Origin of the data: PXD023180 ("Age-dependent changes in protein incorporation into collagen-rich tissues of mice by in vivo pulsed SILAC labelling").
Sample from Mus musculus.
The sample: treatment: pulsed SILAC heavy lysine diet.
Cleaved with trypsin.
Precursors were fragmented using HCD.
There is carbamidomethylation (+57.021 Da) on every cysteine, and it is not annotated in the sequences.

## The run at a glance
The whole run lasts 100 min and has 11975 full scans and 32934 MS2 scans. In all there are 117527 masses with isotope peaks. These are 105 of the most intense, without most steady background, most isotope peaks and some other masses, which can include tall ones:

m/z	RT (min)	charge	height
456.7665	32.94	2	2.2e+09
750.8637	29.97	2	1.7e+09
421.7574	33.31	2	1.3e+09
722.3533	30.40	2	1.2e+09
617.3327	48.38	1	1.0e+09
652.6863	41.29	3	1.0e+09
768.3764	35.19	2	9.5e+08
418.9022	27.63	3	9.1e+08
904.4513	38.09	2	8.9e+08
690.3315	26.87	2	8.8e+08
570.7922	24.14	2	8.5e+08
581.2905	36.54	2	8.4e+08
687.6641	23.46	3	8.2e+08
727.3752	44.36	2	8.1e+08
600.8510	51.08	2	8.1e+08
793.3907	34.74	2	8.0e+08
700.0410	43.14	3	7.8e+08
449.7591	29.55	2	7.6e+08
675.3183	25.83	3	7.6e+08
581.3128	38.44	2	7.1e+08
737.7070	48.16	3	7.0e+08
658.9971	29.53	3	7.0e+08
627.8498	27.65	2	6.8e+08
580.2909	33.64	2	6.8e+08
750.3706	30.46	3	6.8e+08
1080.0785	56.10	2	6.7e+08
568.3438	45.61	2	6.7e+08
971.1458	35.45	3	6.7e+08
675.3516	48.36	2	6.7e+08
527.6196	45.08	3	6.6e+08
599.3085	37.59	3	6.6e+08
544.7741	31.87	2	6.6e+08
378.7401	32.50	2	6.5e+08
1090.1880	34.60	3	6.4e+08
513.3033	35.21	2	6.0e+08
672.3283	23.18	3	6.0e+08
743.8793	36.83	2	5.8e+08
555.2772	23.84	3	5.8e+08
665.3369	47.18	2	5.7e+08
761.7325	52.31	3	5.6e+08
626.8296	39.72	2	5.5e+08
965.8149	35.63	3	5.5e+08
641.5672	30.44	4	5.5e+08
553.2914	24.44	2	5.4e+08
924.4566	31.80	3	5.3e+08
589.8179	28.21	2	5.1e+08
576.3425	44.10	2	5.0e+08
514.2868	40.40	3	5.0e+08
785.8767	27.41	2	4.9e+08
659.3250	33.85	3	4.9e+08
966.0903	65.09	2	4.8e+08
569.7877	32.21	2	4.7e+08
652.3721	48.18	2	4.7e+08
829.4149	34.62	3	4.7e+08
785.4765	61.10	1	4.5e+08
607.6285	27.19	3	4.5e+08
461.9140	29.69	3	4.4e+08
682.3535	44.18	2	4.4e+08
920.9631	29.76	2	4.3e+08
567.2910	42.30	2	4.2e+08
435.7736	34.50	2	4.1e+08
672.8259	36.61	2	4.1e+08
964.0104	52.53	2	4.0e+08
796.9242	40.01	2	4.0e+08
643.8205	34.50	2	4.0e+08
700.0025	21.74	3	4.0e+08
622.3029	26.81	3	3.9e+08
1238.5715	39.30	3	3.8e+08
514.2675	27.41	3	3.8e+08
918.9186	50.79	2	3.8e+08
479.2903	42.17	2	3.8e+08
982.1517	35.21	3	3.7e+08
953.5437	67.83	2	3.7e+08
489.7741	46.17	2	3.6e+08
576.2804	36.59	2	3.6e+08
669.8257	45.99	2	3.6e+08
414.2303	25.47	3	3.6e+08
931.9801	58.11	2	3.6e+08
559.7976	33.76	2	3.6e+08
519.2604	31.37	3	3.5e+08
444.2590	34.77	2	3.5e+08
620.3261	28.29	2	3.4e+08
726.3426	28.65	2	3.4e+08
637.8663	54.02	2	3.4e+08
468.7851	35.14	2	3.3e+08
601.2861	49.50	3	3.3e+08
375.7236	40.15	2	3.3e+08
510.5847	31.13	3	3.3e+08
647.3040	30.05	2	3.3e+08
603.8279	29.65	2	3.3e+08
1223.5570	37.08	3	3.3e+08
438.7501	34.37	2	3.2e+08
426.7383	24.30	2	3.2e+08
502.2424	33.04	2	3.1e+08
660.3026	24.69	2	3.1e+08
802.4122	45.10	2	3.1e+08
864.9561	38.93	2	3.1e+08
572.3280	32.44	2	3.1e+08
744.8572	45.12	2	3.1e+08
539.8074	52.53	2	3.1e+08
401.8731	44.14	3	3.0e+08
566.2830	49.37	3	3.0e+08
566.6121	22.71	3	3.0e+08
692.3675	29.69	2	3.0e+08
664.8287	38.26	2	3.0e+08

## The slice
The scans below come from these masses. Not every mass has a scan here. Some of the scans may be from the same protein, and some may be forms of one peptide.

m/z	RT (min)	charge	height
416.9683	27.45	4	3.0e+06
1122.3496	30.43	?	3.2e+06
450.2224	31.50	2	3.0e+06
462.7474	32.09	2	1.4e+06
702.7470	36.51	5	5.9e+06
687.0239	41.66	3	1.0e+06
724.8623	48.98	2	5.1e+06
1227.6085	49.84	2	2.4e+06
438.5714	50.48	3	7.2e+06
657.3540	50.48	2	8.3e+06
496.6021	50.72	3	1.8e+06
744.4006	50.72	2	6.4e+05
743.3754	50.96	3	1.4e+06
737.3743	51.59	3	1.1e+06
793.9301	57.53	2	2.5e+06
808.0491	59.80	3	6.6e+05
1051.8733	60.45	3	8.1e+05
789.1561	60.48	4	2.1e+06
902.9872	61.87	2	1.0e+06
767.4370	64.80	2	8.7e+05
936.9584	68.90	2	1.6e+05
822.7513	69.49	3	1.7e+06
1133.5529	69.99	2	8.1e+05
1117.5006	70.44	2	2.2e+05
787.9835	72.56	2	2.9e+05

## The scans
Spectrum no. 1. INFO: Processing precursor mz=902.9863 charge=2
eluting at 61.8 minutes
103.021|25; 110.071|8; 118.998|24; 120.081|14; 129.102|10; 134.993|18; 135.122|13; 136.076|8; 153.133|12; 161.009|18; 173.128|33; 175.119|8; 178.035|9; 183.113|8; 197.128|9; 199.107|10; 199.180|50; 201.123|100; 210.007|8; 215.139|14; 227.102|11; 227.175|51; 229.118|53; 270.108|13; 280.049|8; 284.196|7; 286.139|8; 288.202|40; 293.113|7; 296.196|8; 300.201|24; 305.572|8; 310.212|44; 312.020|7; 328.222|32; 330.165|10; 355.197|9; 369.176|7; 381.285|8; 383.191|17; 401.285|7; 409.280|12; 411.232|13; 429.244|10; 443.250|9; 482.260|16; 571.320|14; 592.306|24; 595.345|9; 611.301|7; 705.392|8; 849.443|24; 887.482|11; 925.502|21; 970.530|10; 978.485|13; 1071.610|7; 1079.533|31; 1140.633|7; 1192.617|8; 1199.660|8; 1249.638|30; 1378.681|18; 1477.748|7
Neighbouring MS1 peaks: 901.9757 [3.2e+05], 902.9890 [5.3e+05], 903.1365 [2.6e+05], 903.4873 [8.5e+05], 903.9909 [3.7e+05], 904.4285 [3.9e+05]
Best hit: ILTVEGLTEGSLYEFK[+6.0201] (99%)
Protein: Myomesin 2 (Myom2, Q14BI5)
Identified fragments: 120.08 = imm. F, 135.12 = y1-H2O, 136.08 = imm. Y, 153.13 = y1, 173.13 = internal TV-CO, 183.11 = internal TV-H2O, 197.13 = internal LT-H2O, 199.18 = a2, 201.12 = internal TV, 215.14 = internal LT, 227.18 = b2, 229.12 = internal VE, 286.14 = internal VEG, 293.11 = internal YE, 300.20 = y2, 310.21 = b3-H2O, 328.22 = b3, 330.17 = internal TVE, 409.28 = b4-H2O, 411.23 = y3-H2O, 429.24 = y3, 443.25 = internal LTVE, 592.31 = y4, 595.35 = b6-H2O, 705.39 = y5, 849.44 = y7, 978.49 = y8, 1079.53 = y9, 1192.62 = y10, 1249.64 = y11, 1378.68 = y12, 1477.75 = y13

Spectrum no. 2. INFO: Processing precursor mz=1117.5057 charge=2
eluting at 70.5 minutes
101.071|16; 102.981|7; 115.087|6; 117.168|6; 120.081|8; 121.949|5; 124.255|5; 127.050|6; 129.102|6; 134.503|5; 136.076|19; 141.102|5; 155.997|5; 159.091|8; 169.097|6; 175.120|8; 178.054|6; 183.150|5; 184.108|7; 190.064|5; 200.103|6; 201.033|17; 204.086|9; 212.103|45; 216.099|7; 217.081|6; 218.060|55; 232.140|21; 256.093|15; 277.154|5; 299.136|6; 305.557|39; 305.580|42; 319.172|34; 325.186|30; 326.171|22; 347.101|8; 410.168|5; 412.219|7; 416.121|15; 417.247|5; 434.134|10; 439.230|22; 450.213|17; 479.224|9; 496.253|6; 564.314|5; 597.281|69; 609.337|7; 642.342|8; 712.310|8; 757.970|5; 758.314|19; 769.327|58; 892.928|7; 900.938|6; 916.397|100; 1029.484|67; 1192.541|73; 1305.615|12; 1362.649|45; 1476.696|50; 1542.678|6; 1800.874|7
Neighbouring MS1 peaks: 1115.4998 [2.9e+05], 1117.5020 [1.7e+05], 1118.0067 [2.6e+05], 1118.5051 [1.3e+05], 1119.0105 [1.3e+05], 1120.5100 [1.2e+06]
Best hit: GCESPNLNGLYIFGDFMSGR (99%)
Protein: HHIP-like protein 2 (Hhipl2, Q9D2G9)
Identified fragments: 120.08 = imm. F, 136.08 = imm. Y, 175.12 = y1, 184.11 = internal PN-CO, 190.06 = a2, 212.10 = internal PN, 217.08 = internal ES, 218.06 = b2, 232.14 = y2, 277.15 = internal LY, 299.14 = internal SPN, 319.17 = y3, 325.19 = internal PNL, 347.10 = b3, 412.22 = internal SPNL, 416.12 = b4-H2O, 434.13 = b4, 439.23 = internal PNLN, 450.21 = y4, 496.25 = internal PNLNG, 597.28 = y5, 609.34 = internal PNLNGL, 712.31 = y6, 758.31 = b7, 769.33 = y7, 900.94 = y16^2+, 916.40 = y8, 1029.48 = y9, 1192.54 = y10, 1362.65 = y12, 1476.70 = y13, 1800.87 = y16

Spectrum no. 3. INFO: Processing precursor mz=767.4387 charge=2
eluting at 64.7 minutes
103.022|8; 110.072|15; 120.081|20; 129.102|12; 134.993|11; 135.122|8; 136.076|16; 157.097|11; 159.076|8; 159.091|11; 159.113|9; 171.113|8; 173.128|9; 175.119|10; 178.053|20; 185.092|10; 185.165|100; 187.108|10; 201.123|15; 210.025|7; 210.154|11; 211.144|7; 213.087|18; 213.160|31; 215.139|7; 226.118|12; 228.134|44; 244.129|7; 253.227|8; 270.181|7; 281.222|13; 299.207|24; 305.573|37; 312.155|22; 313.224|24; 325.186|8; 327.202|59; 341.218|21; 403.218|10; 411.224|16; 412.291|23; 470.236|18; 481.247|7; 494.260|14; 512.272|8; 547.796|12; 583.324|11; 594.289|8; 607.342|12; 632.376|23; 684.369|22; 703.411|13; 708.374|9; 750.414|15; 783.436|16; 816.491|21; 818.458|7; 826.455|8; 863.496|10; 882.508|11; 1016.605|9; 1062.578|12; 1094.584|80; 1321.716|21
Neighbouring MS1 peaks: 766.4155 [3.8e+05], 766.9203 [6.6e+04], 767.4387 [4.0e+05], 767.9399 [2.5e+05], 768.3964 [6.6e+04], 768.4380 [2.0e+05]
Best hit: VIGGLPDVVTIMEGK[+6.0201] (99%)
Protein: Myomesin 2 (Myom2, Q14BI5)
Identified fragments: 135.12 = y1-H2O, 185.17 = a2, 210.15 = y2, 213.16 = b2, 228.13 = internal IGG, 270.18 = b3, 299.21 = a4, 312.16 = internal PDV, 325.19 = internal GGLP, 327.20 = b4, 341.22 = internal IGGL, 411.22 = internal PDVV, 470.24 = y4, 512.27 = internal PDVVT, 547.80 = y10^2+, 583.32 = y5, 684.37 = y6, 783.44 = y7, 882.51 = y8, 1094.58 = y10, 1321.72 = y13

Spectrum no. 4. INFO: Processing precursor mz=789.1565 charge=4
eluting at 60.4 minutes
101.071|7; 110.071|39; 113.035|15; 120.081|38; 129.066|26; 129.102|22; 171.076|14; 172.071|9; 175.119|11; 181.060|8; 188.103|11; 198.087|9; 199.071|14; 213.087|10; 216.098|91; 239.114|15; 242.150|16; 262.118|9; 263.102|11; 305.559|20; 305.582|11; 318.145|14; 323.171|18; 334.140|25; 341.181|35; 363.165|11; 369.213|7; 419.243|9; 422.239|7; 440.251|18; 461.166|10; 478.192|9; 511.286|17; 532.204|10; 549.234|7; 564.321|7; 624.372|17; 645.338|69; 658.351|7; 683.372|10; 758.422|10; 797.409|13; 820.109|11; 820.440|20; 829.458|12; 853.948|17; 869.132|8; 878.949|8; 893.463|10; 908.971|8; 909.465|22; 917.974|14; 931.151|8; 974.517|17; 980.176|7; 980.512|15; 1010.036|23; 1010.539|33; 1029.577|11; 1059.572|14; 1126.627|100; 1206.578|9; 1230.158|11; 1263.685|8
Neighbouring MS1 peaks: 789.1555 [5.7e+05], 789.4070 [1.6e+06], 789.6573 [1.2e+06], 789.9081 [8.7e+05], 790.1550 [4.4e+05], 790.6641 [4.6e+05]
Best hit: TNFDAFPDKVAIQLNDTHPSLAIPELMR (99%)
Protein: Glycogen phosphorylase, muscle form (Pygm, Q9WUB3)
Identified fragments: 101.07 = imm. Q, 110.07 = imm. H, 120.08 = imm. F, 175.12 = y1, 188.10 = a2, 198.09 = b2-H2O, 199.07 = b2-NH3, 213.09 = internal PD, 216.10 = b2, 239.11 = internal TH, 242.15 = internal IQ, 262.12 = internal NF, 263.10 = internal FD, 323.17 = y5^2+, 334.14 = internal FDA, 341.18 = internal PDK, 363.17 = b3, 369.21 = internal PSLA, 419.24 = y3, 440.25 = internal PDKV, 461.17 = b4-NH3, 478.19 = b4, 511.29 = internal PDKVA, 532.20 = b5-NH3, 549.23 = b5, 624.37 = internal PDKVAI, 645.34 = y5, 758.42 = y6, 797.41 = y14^2+, 820.11 = y22^3+, 820.44 = y22^3+ iso1, 829.46 = y7, 853.95 = y15^2+, 869.13 = y23^3+, 908.97 = y16-H2O^2+, 909.47 = y16-NH3^2+, 917.97 = y16^2+, 931.15 = y25^3+, 974.52 = y17^2+, 980.18 = y26^3+, 980.51 = y26^3+ iso1, 1010.04 = y18^2+, 1010.54 = y18^2+ iso1, 1029.58 = y9, 1059.57 = y19^2+, 1126.63 = y10, 1206.58 = b11, 1263.69 = y11

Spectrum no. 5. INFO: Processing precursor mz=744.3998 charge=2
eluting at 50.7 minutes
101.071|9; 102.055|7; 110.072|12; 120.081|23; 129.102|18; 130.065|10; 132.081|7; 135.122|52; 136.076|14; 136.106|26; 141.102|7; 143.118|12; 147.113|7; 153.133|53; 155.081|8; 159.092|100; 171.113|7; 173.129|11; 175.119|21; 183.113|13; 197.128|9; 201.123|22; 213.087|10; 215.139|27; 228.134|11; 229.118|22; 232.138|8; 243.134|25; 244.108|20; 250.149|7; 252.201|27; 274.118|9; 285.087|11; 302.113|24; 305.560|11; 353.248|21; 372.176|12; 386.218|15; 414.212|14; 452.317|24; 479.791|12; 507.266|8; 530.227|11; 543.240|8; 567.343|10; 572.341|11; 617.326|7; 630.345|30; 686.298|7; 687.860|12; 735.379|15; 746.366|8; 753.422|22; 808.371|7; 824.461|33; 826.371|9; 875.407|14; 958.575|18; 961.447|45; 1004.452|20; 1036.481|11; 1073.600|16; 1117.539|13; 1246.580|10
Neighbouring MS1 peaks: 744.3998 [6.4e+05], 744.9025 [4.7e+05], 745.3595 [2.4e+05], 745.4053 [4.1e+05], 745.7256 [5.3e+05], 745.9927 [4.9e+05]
Best hit: LDWDK[+6.0201]AWDVTVK[+6.0201] (99%)
Protein: Glycogen phosphorylase, muscle form (Pygm, Q9WUB3)
Identified fragments: 135.12 = y1-H2O, 136.11 = y1-NH3, 153.13 = y1, 159.09 = imm. W, 201.12 = a2, 229.12 = b2, 250.15 = internal DK[+6.0201], 252.20 = y2, 274.12 = internal DW-CO, 302.11 = internal DW, 353.25 = y3, 452.32 = y4, 479.79 = y8^2+, 507.27 = internal WDK[+6.0201]A, 530.23 = b4, 567.34 = y5, 630.35 = y10^2+, 687.86 = y11^2+, 735.38 = b6, 753.42 = y6, 824.46 = y7, 958.58 = y8, 1036.48 = b8, 1073.60 = y9, 1117.54 = b9-H2O

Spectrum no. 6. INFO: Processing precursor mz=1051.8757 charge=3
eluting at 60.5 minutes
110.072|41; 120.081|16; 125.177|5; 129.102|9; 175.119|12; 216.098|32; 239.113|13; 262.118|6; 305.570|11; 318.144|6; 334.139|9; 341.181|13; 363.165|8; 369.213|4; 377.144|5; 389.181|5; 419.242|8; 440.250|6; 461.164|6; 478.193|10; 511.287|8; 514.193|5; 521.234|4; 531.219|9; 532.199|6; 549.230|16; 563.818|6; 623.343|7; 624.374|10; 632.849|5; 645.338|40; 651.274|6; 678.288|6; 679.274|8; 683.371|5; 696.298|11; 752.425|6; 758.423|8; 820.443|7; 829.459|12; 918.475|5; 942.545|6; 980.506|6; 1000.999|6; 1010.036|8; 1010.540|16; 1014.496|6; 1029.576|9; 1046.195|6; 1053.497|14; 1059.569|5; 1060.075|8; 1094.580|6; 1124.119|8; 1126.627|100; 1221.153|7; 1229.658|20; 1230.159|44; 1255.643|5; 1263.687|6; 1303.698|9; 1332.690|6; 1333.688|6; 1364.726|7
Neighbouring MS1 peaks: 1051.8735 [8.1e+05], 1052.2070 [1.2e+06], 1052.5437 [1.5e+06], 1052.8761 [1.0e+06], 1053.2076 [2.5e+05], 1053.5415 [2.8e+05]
Same neutral mass as scan 4, in a different charge state and at about the same time. Recurring here: scan 4's y5, y6, y7, y9, y10, y11, y18^2+ and y19^2+.
Best hit: TNFDAFPDKVAIQLNDTHPSLAIPELMR (99%)
Protein: Glycogen phosphorylase, muscle form (Pygm, Q9WUB3)
Identified fragments: 110.07 = imm. H, 120.08 = imm. F, 175.12 = y1, 216.10 = b2, 239.11 = internal TH, 262.12 = internal NF, 334.14 = internal FDA, 341.18 = internal PDK, 363.17 = b3, 369.21 = internal PSLA, 377.14 = internal NFD, 419.24 = y3, 440.25 = internal PDKV, 461.16 = b4-NH3, 478.19 = b4, 511.29 = internal PDKVA, 521.23 = a5, 531.22 = b5-H2O, 532.20 = b5-NH3, 549.23 = b5, 563.82 = y10^2+, 623.34 = y11-H2O^2+, 624.37 = internal PDKVAI, 645.34 = y5, 678.29 = b6-H2O, 679.27 = b6-NH3, 696.30 = b6, 758.42 = y6, 829.46 = y7, 942.55 = y8, 1010.04 = y18^2+, 1010.54 = y18^2+ iso1, 1014.50 = b18^2+, 1029.58 = y9, 1046.20 = precursor-NH3^3+, 1059.57 = y19^2+, 1060.08 = y19^2+ iso1, 1126.63 = y10, 1221.15 = y22-NH3^2+, 1229.66 = y22^2+, 1230.16 = y22^2+ iso1, 1263.69 = y11, 1364.73 = y12

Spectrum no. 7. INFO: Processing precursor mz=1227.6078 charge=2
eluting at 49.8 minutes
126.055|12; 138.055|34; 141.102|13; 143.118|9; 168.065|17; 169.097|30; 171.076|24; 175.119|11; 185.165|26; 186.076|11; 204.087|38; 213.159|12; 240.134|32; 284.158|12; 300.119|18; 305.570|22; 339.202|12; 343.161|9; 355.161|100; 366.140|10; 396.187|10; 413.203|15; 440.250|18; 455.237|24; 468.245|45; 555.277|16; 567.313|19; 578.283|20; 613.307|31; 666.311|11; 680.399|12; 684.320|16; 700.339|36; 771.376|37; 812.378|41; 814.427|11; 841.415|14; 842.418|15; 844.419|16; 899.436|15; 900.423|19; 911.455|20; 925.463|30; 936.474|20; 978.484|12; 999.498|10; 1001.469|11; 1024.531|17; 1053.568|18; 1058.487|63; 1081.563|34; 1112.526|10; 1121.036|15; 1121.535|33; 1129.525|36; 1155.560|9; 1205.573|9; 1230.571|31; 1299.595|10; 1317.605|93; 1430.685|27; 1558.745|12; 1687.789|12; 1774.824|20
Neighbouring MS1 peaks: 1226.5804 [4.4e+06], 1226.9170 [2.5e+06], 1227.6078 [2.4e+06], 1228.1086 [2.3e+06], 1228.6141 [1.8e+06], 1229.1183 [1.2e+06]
Best hit: VIPAADLSEQISTAGTEASGTGNMK[+6.0201] (99%)
Protein: Glycogen phosphorylase, muscle form (Pygm, Q9WUB3)
Identified fragments: 141.10 = internal PA-CO, 169.10 = internal PA, 185.17 = a2, 213.16 = b2, 240.13 = internal PAA, 355.16 = internal PAAD, 455.24 = y4, 468.25 = internal PAADL, 555.28 = internal PAADLS, 567.31 = b6, 613.31 = y6, 680.40 = b7, 700.34 = y7, 771.38 = y8, 900.42 = y9, 1001.47 = y10, 1024.53 = b10, 1058.49 = y11, 1112.53 = y23-H2O^2+, 1121.54 = y23^2+, 1129.53 = y12, 1230.57 = y13, 1299.60 = y14-H2O, 1317.61 = y14, 1430.69 = y15, 1558.75 = y16, 1687.79 = y17, 1774.82 = y18

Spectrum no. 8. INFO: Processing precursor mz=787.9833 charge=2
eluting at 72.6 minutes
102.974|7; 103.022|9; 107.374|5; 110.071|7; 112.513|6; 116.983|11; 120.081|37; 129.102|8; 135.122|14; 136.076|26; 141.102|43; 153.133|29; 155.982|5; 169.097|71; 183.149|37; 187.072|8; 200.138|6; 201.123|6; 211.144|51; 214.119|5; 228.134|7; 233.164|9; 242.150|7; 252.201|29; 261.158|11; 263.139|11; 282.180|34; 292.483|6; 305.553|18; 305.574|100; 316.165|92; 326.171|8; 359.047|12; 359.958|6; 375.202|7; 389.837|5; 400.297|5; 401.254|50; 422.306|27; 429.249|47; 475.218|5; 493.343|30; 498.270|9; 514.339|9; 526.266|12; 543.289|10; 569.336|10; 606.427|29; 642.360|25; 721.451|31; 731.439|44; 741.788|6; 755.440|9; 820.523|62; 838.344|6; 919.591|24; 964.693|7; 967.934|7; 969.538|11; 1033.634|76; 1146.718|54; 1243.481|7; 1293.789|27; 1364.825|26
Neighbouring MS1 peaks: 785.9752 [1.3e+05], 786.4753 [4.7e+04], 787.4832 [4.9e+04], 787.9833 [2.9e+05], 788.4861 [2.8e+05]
Best hit: IPAFLNVVDIAGLVK[+6.0201] (99%)
Protein: Obg-like ATPase 1 (Ola1, Q9CZ30)
Identified fragments: 120.08 = imm. F, 135.12 = y1-H2O, 141.10 = internal PA-CO, 153.13 = y1, 169.10 = internal PA, 183.15 = a2, 200.14 = internal LN-CO, 211.14 = b2, 214.12 = internal NV, 228.13 = internal LN, 233.16 = internal FL-CO, 242.15 = internal IAG, 252.20 = y2, 261.16 = internal FL, 282.18 = b3, 316.17 = internal PAF, 375.20 = internal FLN, 401.25 = a4, 422.31 = y4, 429.25 = b4, 493.34 = y5, 543.29 = internal PAFLN, 606.43 = y6, 642.36 = internal PAFLNV, 721.45 = y7, 731.44 = y14^2+, 755.44 = b7, 820.52 = y8, 919.59 = y9, 969.54 = b9, 1033.63 = y10, 1146.72 = y11, 1293.79 = y12, 1364.83 = y13

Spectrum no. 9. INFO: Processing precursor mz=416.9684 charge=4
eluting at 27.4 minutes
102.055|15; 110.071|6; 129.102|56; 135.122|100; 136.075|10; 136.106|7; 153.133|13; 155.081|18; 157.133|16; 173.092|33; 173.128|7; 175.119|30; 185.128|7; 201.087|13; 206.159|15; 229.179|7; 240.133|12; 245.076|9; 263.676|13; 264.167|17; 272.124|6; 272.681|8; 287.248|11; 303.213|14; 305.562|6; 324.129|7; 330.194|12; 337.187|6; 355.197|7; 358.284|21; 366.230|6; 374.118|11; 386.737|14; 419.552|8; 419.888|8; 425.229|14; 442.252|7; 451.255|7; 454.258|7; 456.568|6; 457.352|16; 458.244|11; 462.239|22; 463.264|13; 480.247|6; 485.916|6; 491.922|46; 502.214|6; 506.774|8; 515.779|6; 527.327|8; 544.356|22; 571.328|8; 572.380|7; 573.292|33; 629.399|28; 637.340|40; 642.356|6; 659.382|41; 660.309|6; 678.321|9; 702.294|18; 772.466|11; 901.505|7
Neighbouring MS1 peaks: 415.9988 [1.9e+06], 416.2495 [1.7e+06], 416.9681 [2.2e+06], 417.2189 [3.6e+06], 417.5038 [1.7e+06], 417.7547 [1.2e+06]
Best hit: IGEDYISDLDQLRK (90%)
Protein: Glycogen phosphorylase, muscle form (Pygm, Q9WUB3)
Identified fragments: 102.06 = imm. E, 129.10 = y1-H2O, 136.08 = imm. Y, 264.17 = y4-NH3^2+, 272.68 = y4^2+, 303.21 = y2, 330.19 = y5^2+, 386.74 = y6^2+, 527.33 = y4-NH3, 544.36 = y4, 642.36 = y5-NH3, 659.38 = y5, 772.47 = y6

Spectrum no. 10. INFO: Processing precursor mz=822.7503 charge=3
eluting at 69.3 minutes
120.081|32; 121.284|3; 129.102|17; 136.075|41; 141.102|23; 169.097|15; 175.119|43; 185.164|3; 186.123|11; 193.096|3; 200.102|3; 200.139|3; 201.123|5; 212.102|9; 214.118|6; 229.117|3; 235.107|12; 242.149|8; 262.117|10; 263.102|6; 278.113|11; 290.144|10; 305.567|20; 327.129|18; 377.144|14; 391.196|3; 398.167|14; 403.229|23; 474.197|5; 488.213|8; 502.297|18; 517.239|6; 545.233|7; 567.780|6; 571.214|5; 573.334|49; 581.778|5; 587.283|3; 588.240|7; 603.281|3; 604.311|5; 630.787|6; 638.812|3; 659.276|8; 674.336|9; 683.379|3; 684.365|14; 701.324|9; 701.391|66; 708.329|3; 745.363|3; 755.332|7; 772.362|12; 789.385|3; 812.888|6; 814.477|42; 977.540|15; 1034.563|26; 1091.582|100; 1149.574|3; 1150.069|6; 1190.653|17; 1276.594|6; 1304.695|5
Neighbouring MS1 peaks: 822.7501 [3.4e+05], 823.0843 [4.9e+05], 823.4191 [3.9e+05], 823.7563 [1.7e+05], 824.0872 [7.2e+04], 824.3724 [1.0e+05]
Best hit: APNDFNLKDFNVGGYIQAVLDR (99%)
Protein: Glycogen phosphorylase, muscle form (Pygm, Q9WUB3)
Identified fragments: 120.08 = imm. F, 136.08 = imm. Y, 141.10 = a2, 169.10 = b2, 175.12 = y1, 186.12 = internal NV-CO, 200.10 = internal QA, 201.12 = internal LD-CO, 212.10 = internal PN, 214.12 = internal NV, 229.12 = internal LD, 235.11 = internal DF-CO, 242.15 = internal IQ, 262.12 = internal FN, 263.10 = internal DF, 278.11 = internal GGY, 290.14 = y2, 327.13 = internal PND, 377.14 = internal NDF, 391.20 = internal KDF, 398.17 = b4, 403.23 = y3, 474.20 = internal PNDF, 502.30 = y4, 517.24 = a5, 545.23 = b5, 573.33 = y5, 581.78 = b10^2+, 588.24 = internal PNDFN, 659.28 = b6, 683.38 = y6-H2O, 684.37 = y6-NH3, 701.32 = internal PNDFNL, 701.39 = y6, 708.33 = b13-NH3^2+, 745.36 = b14^2+, 755.33 = b7-NH3, 772.36 = b7, 814.48 = y7, 977.54 = y8, 1034.56 = y9, 1091.58 = y10, 1149.57 = y20^2+, 1150.07 = y20^2+ iso1, 1190.65 = y11, 1276.59 = b11, 1304.70 = y12

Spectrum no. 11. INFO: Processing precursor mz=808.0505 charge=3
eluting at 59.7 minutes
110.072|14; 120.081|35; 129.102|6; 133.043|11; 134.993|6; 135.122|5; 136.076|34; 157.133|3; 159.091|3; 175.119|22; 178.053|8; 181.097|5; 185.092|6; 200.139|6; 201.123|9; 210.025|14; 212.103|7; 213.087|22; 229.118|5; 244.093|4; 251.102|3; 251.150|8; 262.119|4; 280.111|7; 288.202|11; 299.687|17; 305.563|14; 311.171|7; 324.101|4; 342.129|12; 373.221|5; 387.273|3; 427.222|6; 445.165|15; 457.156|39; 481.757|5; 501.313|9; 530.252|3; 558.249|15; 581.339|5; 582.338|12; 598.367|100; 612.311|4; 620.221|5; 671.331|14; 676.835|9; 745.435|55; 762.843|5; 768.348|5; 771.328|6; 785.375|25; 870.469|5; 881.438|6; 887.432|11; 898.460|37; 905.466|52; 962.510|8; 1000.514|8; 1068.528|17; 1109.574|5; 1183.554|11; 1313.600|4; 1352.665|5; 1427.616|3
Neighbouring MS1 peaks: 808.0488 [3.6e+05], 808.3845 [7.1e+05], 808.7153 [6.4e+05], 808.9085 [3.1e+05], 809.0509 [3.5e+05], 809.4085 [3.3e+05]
Best hit: FCHLLNLPDEDYCFPNVLR (99%)
Protein: HHIP-like protein 2 (Hhipl2, Q9D2G9)
Identified fragments: 110.07 = imm. H, 120.08 = imm. F, 133.04 = imm. C(cam), 136.08 = imm. Y, 175.12 = y1, 185.09 = internal PD-CO, 212.10 = internal PN, 213.09 = internal PD, 251.15 = internal HL, 280.11 = a2, 288.20 = y2, 299.69 = y5^2+, 311.17 = internal PNV, 324.10 = internal YC, 342.13 = internal PDE, 373.22 = y6^2+, 387.27 = y3, 445.17 = b3, 457.16 = internal PDED, 501.31 = y4, 530.25 = a4, 558.25 = b4, 581.34 = y5-NH3, 598.37 = y5, 620.22 = internal PDEDY, 671.33 = b5, 745.44 = y6, 762.84 = y12^2+, 768.35 = b6-NH3, 785.38 = b6, 870.47 = a7, 881.44 = b7-NH3, 898.46 = b7, 905.47 = y7, 1068.53 = y8, 1183.55 = y9, 1427.62 = y11

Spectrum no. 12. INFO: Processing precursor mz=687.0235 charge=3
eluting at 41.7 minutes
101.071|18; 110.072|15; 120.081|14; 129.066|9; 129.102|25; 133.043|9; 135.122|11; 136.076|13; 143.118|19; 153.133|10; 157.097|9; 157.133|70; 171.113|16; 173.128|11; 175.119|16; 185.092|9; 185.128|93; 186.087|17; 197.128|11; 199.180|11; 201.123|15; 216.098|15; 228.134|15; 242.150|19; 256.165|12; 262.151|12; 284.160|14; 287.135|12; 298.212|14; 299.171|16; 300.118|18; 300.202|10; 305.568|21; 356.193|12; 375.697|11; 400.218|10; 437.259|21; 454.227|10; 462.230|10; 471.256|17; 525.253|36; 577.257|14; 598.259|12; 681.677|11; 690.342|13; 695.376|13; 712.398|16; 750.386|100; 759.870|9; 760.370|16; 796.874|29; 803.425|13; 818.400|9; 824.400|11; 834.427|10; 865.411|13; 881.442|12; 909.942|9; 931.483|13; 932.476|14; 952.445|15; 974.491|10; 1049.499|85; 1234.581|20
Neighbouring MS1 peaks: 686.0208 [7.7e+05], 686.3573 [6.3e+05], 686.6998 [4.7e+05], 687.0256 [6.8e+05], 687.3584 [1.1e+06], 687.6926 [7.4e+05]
Best hit: IAATNLAGIGQPSDPSEHFK[+6.0201] (99%)
Protein: Myomesin 2 (Myom2, Q14BI5)
Identified fragments: 101.07 = imm. Q, 110.07 = imm. H, 120.08 = imm. F, 129.07 = internal AG, 135.12 = y1-H2O, 143.12 = internal GI-CO, 153.13 = y1, 157.10 = internal PS-CO, 157.13 = a2, 171.11 = internal GI, 185.09 = internal PS, 185.13 = b2, 186.09 = internal GQ, 216.10 = internal TN, 228.13 = internal NL, 242.15 = internal LAG, 256.17 = b3, 287.14 = internal ATN, 299.17 = internal NLA, 300.12 = internal PSD, 300.20 = y2, 356.19 = internal NLAG, 375.70 = y6^2+, 400.22 = internal ATNL, 437.26 = y3, 454.23 = b5-NH3, 471.26 = b5, 525.25 = y9^2+, 598.26 = internal PSEHF, 695.38 = b8-NH3, 712.40 = b8, 750.39 = y6, 865.41 = y7, 952.45 = y8, 1049.50 = y9, 1234.58 = y11

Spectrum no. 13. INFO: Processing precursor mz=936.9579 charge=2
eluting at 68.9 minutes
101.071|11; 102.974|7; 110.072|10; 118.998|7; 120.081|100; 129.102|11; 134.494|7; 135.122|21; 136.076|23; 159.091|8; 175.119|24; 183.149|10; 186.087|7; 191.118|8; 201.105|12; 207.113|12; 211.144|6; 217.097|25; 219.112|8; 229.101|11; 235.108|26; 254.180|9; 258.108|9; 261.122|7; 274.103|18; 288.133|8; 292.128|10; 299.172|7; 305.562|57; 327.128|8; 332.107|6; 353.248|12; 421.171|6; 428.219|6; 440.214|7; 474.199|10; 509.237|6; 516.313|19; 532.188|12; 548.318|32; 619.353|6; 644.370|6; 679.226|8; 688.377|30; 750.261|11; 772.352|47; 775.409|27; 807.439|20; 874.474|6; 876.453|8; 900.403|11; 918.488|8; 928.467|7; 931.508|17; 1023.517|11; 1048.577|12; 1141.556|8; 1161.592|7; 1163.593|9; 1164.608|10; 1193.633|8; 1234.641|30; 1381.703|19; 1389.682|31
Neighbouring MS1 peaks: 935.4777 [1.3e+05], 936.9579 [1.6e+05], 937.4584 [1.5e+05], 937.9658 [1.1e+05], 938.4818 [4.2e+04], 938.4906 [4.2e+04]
Best hit: FSADAFADQLYQYVTK[+6.0201] (99%)
Protein: Alpha-1,3/1,6-mannosyltransferase ALG2 (Alg2, Q9DBE8)
Identified fragments: 101.07 = imm. Q, 120.08 = imm. F, 135.12 = y1-H2O, 136.08 = imm. Y, 207.11 = a2, 217.10 = b2-H2O, 235.11 = b2, 254.18 = y2, 258.11 = internal ADA, 274.10 = internal SAD, 288.13 = b3-H2O, 353.25 = y3, 421.17 = b4, 474.20 = b5-H2O, 516.31 = y4, 644.37 = y5, 807.44 = y6, 1048.58 = y8, 1163.59 = y9, 1234.64 = y10, 1381.70 = y11

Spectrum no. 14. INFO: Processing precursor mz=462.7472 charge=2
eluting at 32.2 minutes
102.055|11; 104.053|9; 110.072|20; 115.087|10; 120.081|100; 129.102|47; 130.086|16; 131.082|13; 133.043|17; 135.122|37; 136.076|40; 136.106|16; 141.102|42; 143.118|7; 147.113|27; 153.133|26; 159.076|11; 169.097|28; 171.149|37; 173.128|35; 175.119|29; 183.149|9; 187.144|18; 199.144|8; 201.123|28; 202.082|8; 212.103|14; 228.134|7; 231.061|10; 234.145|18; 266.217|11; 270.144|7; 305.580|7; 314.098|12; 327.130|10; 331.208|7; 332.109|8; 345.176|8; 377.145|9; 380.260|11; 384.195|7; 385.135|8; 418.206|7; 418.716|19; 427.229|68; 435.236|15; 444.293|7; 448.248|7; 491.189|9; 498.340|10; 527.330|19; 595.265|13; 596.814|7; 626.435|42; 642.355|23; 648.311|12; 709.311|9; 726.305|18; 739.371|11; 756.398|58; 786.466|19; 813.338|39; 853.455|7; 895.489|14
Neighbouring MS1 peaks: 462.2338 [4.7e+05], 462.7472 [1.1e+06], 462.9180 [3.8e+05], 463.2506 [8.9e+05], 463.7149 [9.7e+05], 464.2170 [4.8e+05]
Best hit: APNDFNLK[+6.0201] (99%)
Protein: Glycogen phosphorylase, muscle form (Pygm, Q9WUB3)
Identified fragments: 120.08 = imm. F, 135.12 = y1-H2O, 136.11 = y1-NH3, 141.10 = a2, 153.13 = y1, 169.10 = b2, 266.22 = y2, 327.13 = internal PND, 377.15 = internal NDF, 380.26 = y3, 418.72 = y7-NH3^2+, 427.23 = y7^2+, 491.19 = internal NDFN, 527.33 = y4, 642.36 = y5, 739.37 = y6-NH3, 756.40 = y6, 853.46 = y7

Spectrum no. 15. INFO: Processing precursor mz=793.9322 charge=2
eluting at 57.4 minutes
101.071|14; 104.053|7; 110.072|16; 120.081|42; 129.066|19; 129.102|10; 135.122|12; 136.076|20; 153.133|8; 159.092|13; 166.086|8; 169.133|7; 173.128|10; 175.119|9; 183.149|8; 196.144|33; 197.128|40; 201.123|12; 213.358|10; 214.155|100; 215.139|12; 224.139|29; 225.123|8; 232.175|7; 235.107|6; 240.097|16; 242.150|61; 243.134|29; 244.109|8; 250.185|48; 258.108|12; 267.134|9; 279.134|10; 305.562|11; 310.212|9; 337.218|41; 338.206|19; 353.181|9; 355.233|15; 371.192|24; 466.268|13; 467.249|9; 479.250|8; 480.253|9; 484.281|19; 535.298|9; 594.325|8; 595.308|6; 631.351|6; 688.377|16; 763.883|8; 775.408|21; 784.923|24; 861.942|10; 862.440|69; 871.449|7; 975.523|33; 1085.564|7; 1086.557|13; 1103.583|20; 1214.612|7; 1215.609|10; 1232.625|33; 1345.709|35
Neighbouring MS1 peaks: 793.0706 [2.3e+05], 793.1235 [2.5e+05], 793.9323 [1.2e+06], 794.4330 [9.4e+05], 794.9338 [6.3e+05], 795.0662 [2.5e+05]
Best hit: QIIEQLSSGFFSPK[+6.0201] (99%)
Protein: Glycogen phosphorylase, muscle form (Pygm, Q9WUB3)
Identified fragments: 101.07 = a1, 120.08 = imm. F, 135.12 = y1-H2O, 153.13 = y1, 173.13 = internal LS-CO, 201.12 = internal LS, 214.16 = a2, 215.14 = internal IE-CO, 224.14 = b2-H2O, 225.12 = b2-NH3, 232.18 = y2-H2O, 235.11 = internal FS, 240.10 = internal EQ-H2O, 242.15 = b2, 243.13 = internal IE, 250.19 = y2, 258.11 = internal EQ, 337.22 = y3, 338.21 = b3-NH3, 353.18 = internal IEQ-H2O, 355.23 = b3, 371.19 = internal IEQ, 466.27 = b4-H2O, 467.25 = b4-NH3, 484.28 = b4, 594.33 = b5-H2O, 595.31 = b5-NH3, 631.35 = y5, 688.38 = y6, 775.41 = y7, 784.92 = precursor-H2O^2+, 862.44 = y8, 975.52 = y9, 1085.56 = b10-H2O, 1086.56 = b10-NH3, 1103.58 = b10, 1214.61 = y11-H2O, 1215.61 = y11-NH3, 1232.63 = y11, 1345.71 = y12

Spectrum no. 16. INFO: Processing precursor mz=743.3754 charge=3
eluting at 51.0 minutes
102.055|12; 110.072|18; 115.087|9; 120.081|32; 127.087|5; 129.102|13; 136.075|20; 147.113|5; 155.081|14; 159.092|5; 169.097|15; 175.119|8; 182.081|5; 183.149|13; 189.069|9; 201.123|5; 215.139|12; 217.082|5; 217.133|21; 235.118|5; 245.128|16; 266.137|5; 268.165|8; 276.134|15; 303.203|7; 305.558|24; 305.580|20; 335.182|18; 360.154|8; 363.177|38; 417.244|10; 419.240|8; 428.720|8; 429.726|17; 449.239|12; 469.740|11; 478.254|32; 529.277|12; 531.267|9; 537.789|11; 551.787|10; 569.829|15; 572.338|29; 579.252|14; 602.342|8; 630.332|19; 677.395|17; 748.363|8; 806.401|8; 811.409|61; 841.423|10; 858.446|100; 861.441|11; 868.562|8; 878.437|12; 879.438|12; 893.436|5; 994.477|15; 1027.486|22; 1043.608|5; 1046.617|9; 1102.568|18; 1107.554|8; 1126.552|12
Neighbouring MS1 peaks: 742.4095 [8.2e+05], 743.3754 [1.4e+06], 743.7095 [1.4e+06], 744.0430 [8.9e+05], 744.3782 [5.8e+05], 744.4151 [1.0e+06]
Best hit: YRVPLDNPFVSEPGAHPAVY (90%)
Protein: HHIP-like protein 2 (Hhipl2, Q9D2G9)
Identified fragments: 102.06 = imm. E, 110.07 = imm. H, 120.08 = imm. F, 127.09 = internal PG-CO, 136.08 = imm. Y, 155.08 = internal PG, 169.10 = internal PA, 182.08 = y1, 217.08 = internal SE, 217.13 = internal PF-CO, 235.12 = internal HP, 245.13 = internal PF, 268.17 = internal PAV, 363.18 = internal PGAH, 419.24 = b3, 429.73 = b7^2+, 449.24 = y4, 469.74 = b8-NH3^2+, 478.25 = b8^2+, 531.27 = internal PGAHPA, 551.79 = b9^2+, 811.41 = y8, 841.42 = b7-NH3, 858.45 = b7, 1027.49 = y10, 1102.57 = b9, 1126.55 = y11

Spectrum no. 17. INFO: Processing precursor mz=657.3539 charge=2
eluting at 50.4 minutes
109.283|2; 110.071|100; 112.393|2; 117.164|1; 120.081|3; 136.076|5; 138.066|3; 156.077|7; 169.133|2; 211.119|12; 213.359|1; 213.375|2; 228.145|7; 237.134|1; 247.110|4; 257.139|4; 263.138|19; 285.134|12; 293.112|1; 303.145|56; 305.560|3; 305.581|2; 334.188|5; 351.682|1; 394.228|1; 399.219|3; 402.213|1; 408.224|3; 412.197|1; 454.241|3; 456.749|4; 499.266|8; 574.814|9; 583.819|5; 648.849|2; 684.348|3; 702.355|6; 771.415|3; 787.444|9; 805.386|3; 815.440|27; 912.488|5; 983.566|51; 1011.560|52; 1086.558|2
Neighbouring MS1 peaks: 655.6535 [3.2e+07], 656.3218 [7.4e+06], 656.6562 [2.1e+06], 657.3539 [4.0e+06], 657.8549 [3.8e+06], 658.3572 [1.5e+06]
Best hit: ARPEFTLPVHF (99%)
Protein: Glycogen phosphorylase, muscle form (Pygm, Q9WUB3)
Identified fragments: 110.07 = imm. H, 120.08 = imm. F, 211.12 = b2-NH3, 228.15 = b2, 237.13 = internal VH, 285.13 = y2-H2O, 303.15 = y2, 334.19 = internal PVH, 351.68 = b6^2+, 399.22 = b7-H2O^2+, 402.21 = y3, 408.22 = b7^2+, 454.24 = b4, 456.75 = b8^2+, 499.27 = y4, 574.81 = b10^2+, 684.35 = b6-H2O, 702.36 = b6, 787.44 = a7, 815.44 = b7, 912.49 = b8, 983.57 = a9, 1011.56 = b9, 1086.56 = y9

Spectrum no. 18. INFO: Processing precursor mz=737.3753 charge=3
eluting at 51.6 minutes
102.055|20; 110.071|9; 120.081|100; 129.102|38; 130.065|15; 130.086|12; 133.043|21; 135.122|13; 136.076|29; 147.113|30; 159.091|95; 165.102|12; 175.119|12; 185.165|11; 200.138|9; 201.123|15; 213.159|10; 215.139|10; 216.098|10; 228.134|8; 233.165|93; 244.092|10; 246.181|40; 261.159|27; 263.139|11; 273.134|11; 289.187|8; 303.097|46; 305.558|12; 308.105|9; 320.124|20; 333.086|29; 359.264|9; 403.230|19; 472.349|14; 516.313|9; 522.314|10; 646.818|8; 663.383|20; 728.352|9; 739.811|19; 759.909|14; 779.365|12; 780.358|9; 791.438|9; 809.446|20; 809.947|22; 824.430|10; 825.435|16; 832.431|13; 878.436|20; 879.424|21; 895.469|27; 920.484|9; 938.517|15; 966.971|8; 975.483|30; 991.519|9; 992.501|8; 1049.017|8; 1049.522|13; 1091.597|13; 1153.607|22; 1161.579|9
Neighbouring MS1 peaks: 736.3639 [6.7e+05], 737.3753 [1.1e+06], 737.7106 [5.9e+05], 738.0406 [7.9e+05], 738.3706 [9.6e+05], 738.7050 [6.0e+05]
Best hit: IFCGDVGQNKFEEVDLIVK (99%)
Protein: HHIP-like protein 2 (Hhipl2, Q9D2G9)
Identified fragments: 102.06 = imm. E, 120.08 = imm. F, 129.10 = y1-H2O, 130.09 = y1-NH3, 133.04 = imm. C(cam), 147.11 = y1, 233.17 = a2, 246.18 = y2, 261.16 = b2, 333.09 = internal CGD, 359.26 = y3, 472.35 = y4, 759.91 = y13^2+, 809.45 = y14^2+, 809.95 = y14^2+ iso1, 895.47 = y16^2+, 966.97 = y17-NH3^2+, 975.48 = y17^2+, 1049.02 = y18^2+, 1049.52 = y18^2+ iso1, 1091.60 = y9

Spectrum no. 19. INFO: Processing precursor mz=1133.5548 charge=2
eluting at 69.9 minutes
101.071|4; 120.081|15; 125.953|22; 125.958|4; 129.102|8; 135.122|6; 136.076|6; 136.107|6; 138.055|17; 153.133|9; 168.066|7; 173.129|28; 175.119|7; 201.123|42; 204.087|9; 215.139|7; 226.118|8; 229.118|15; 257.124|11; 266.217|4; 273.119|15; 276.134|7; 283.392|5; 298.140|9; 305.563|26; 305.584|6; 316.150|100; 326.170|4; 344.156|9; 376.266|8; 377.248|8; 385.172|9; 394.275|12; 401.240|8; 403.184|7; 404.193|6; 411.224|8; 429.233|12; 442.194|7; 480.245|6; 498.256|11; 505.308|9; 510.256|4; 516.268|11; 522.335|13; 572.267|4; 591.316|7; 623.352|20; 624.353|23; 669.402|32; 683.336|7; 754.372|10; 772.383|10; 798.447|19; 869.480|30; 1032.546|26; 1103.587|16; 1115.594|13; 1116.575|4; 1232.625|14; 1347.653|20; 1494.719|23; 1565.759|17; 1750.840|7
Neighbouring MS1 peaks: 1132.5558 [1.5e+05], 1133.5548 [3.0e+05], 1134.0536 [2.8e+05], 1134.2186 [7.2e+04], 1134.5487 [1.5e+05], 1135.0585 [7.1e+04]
Best hit: SLDLSGQAFDEAYAEFQQLK[+6.0201] (99%)
Protein: Myomesin 2 (Myom2, Q14BI5)
Identified fragments: 101.07 = imm. Q, 120.08 = imm. F, 135.12 = y1-H2O, 136.08 = imm. Y, 136.11 = y1-NH3, 153.13 = y1, 173.13 = a2, 201.12 = b2, 229.12 = internal LD, 257.12 = internal QQ, 266.22 = y2, 273.12 = internal SGQ, 276.13 = internal FQ, 298.14 = b3-H2O, 316.15 = b3, 344.16 = internal SGQA, 376.27 = y3-H2O, 377.25 = y3-NH3, 394.28 = y3, 401.24 = a4, 404.19 = internal FQQ, 411.22 = b4-H2O, 429.23 = b4, 498.26 = b5-H2O, 505.31 = y4-NH3, 516.27 = b5, 522.34 = y4, 669.40 = y5, 683.34 = b7-H2O, 754.37 = b8-H2O, 772.38 = b8, 798.45 = y6, 869.48 = y7, 1032.55 = y8, 1103.59 = y9, 1232.63 = y10, 1347.65 = y11, 1494.72 = y12, 1565.76 = y13, 1750.84 = y15

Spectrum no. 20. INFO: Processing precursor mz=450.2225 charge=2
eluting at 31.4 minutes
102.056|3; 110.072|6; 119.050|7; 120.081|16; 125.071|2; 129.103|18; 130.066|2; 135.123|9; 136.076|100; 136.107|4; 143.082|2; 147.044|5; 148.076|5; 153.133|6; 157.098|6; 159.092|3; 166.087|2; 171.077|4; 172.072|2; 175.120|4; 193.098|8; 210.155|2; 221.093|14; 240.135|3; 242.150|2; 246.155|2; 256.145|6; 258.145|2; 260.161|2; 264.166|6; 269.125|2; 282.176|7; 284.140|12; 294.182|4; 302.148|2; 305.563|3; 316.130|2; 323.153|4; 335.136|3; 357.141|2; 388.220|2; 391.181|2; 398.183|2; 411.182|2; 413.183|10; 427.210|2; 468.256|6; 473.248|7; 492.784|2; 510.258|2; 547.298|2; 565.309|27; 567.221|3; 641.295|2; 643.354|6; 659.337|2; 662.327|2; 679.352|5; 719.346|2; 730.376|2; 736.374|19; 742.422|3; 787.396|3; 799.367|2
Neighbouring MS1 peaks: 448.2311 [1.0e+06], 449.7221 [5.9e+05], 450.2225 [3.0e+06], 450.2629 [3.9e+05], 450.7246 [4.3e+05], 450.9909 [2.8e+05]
Best hit: YGNPWEK[+6.0201] (99%)
Protein: Glycogen phosphorylase, muscle form (Pygm, Q9WUB3) (or a close relative)
Identified fragments: 102.06 = imm. E, 135.12 = y1-H2O, 136.08 = imm. Y, 136.11 = y1-NH3, 153.13 = y1, 159.09 = imm. W, 172.07 = internal GN, 193.10 = a2, 221.09 = b2, 256.15 = internal PW-CO, 264.17 = y2-H2O, 269.13 = internal GNP, 282.18 = y2, 284.14 = internal PW, 316.13 = internal WE, 335.14 = b3, 398.18 = internal NPW, 413.18 = internal PWE, 468.26 = y3, 547.30 = y4-H2O, 565.31 = y4, 662.33 = y5-NH3, 679.35 = y5, 719.35 = y6-NH3, 736.37 = y6

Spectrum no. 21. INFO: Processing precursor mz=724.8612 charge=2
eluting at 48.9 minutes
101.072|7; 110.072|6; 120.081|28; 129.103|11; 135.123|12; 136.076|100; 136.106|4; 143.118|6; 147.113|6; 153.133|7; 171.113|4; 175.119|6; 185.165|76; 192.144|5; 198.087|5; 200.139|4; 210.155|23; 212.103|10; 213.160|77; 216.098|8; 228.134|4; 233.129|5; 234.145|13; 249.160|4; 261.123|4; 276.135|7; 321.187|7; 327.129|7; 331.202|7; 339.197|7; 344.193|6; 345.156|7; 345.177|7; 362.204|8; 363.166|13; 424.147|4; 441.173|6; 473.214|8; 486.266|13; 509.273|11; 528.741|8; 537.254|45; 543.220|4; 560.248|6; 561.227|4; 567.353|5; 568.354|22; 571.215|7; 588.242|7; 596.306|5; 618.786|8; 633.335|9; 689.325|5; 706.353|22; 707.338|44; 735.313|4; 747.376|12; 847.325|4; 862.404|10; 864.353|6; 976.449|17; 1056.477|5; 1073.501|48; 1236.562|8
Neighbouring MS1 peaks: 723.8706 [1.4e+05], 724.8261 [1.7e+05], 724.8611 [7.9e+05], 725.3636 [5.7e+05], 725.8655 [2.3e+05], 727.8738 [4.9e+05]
Best hit: VLYPNDNFFEGK[+6.0201] (99%)
Protein: Glycogen phosphorylase, muscle form (Pygm, Q9WUB3) (or a close relative)
Identified fragments: 120.08 = imm. F, 135.12 = y1-H2O, 136.08 = imm. Y, 136.11 = y1-NH3, 153.13 = y1, 185.17 = a2, 192.14 = y2-H2O, 210.16 = y2, 212.10 = internal PN, 213.16 = b2, 233.13 = internal YP-CO, 261.12 = internal YP, 321.19 = y3-H2O, 327.13 = internal PND, 339.20 = y3, 441.17 = internal PNDN, 486.27 = y4, 528.74 = y9-NH3^2+, 537.25 = y9^2+, 588.24 = internal PNDNF, 618.79 = y10^2+, 633.34 = y5, 735.31 = internal PNDNFF, 747.38 = y6, 862.40 = y7, 976.45 = y8, 1056.48 = y9-NH3, 1073.50 = y9, 1236.56 = y10

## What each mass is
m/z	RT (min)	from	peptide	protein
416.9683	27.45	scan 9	IGEDYISDLDQLRK	Pygm
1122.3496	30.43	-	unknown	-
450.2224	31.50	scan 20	YGNPWEK[+6.0201]	Pygm (or a close relative)
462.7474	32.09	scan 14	APNDFNLK[+6.0201]	Pygm
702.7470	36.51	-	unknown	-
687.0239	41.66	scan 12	IAATNLAGIGQPSDPSEHFK[+6.0201]	Myom2
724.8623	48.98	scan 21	VLYPNDNFFEGK[+6.0201]	Pygm (or a close relative)
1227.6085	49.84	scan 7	VIPAADLSEQISTAGTEASGTGNMK[+6.0201]	Pygm
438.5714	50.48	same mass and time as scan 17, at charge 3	ARPEFTLPVHF	Pygm
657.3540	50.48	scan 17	ARPEFTLPVHF	Pygm
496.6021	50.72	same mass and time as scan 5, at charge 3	LDWDK[+6.0201]AWDVTVK[+6.0201]	Pygm
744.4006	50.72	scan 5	LDWDK[+6.0201]AWDVTVK[+6.0201]	Pygm
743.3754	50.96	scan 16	YRVPLDNPFVSEPGAHPAVY	Hhipl2
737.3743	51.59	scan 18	IFCGDVGQNKFEEVDLIVK	Hhipl2
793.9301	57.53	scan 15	QIIEQLSSGFFSPK[+6.0201]	Pygm
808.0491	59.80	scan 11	FCHLLNLPDEDYCFPNVLR	Hhipl2
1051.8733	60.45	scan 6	TNFDAFPDKVAIQLNDTHPSLAIPELMR	Pygm
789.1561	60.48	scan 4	TNFDAFPDKVAIQLNDTHPSLAIPELMR	Pygm
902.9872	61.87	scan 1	ILTVEGLTEGSLYEFK[+6.0201]	Myom2
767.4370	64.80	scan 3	VIGGLPDVVTIMEGK[+6.0201]	Myom2
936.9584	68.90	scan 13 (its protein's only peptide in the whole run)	FSADAFADQLYQYVTK[+6.0201]	Alg2 (rests on one peptide)
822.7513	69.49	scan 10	APNDFNLKDFNVGGYIQAVLDR	Pygm
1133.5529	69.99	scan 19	SLDLSGQAFDEAYAEFQQLK[+6.0201]	Myom2
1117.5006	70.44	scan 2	GCESPNLNGLYIFGDFMSGR	Hhipl2
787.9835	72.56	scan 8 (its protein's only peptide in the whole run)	IPAFLNVVDIAGLVK[+6.0201]	Ola1 (rests on one peptide)

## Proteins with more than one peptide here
- Scans 1, 3, 12 and 19: 4 peptides of Myomesin 2 (Myom2, Q14BI5). These scans cover residues 769-804, 1315-1334 and 1346-1360 of its 1463 residues.
- Scans 2, 11, 16 and 18: 4 peptides of HHIP-like protein 2 (Hhipl2, Q9D2G9). These scans cover residues 167-185, 394-413, 439-457 and 507-526 of its 717 residues.
- Scans 4, 5, 6, 7, 9, 10, 14, 15, 17, 20 and 21: 10 peptides of Glycogen phosphorylase, muscle form (Pygm, Q9WUB3). These scans cover residues 186-203, 249-270, 279-290, 325-352, 360-371, 508-521, 657-681 and 741-754 of its 842 residues. 2 of the peptides could also come from a close relative.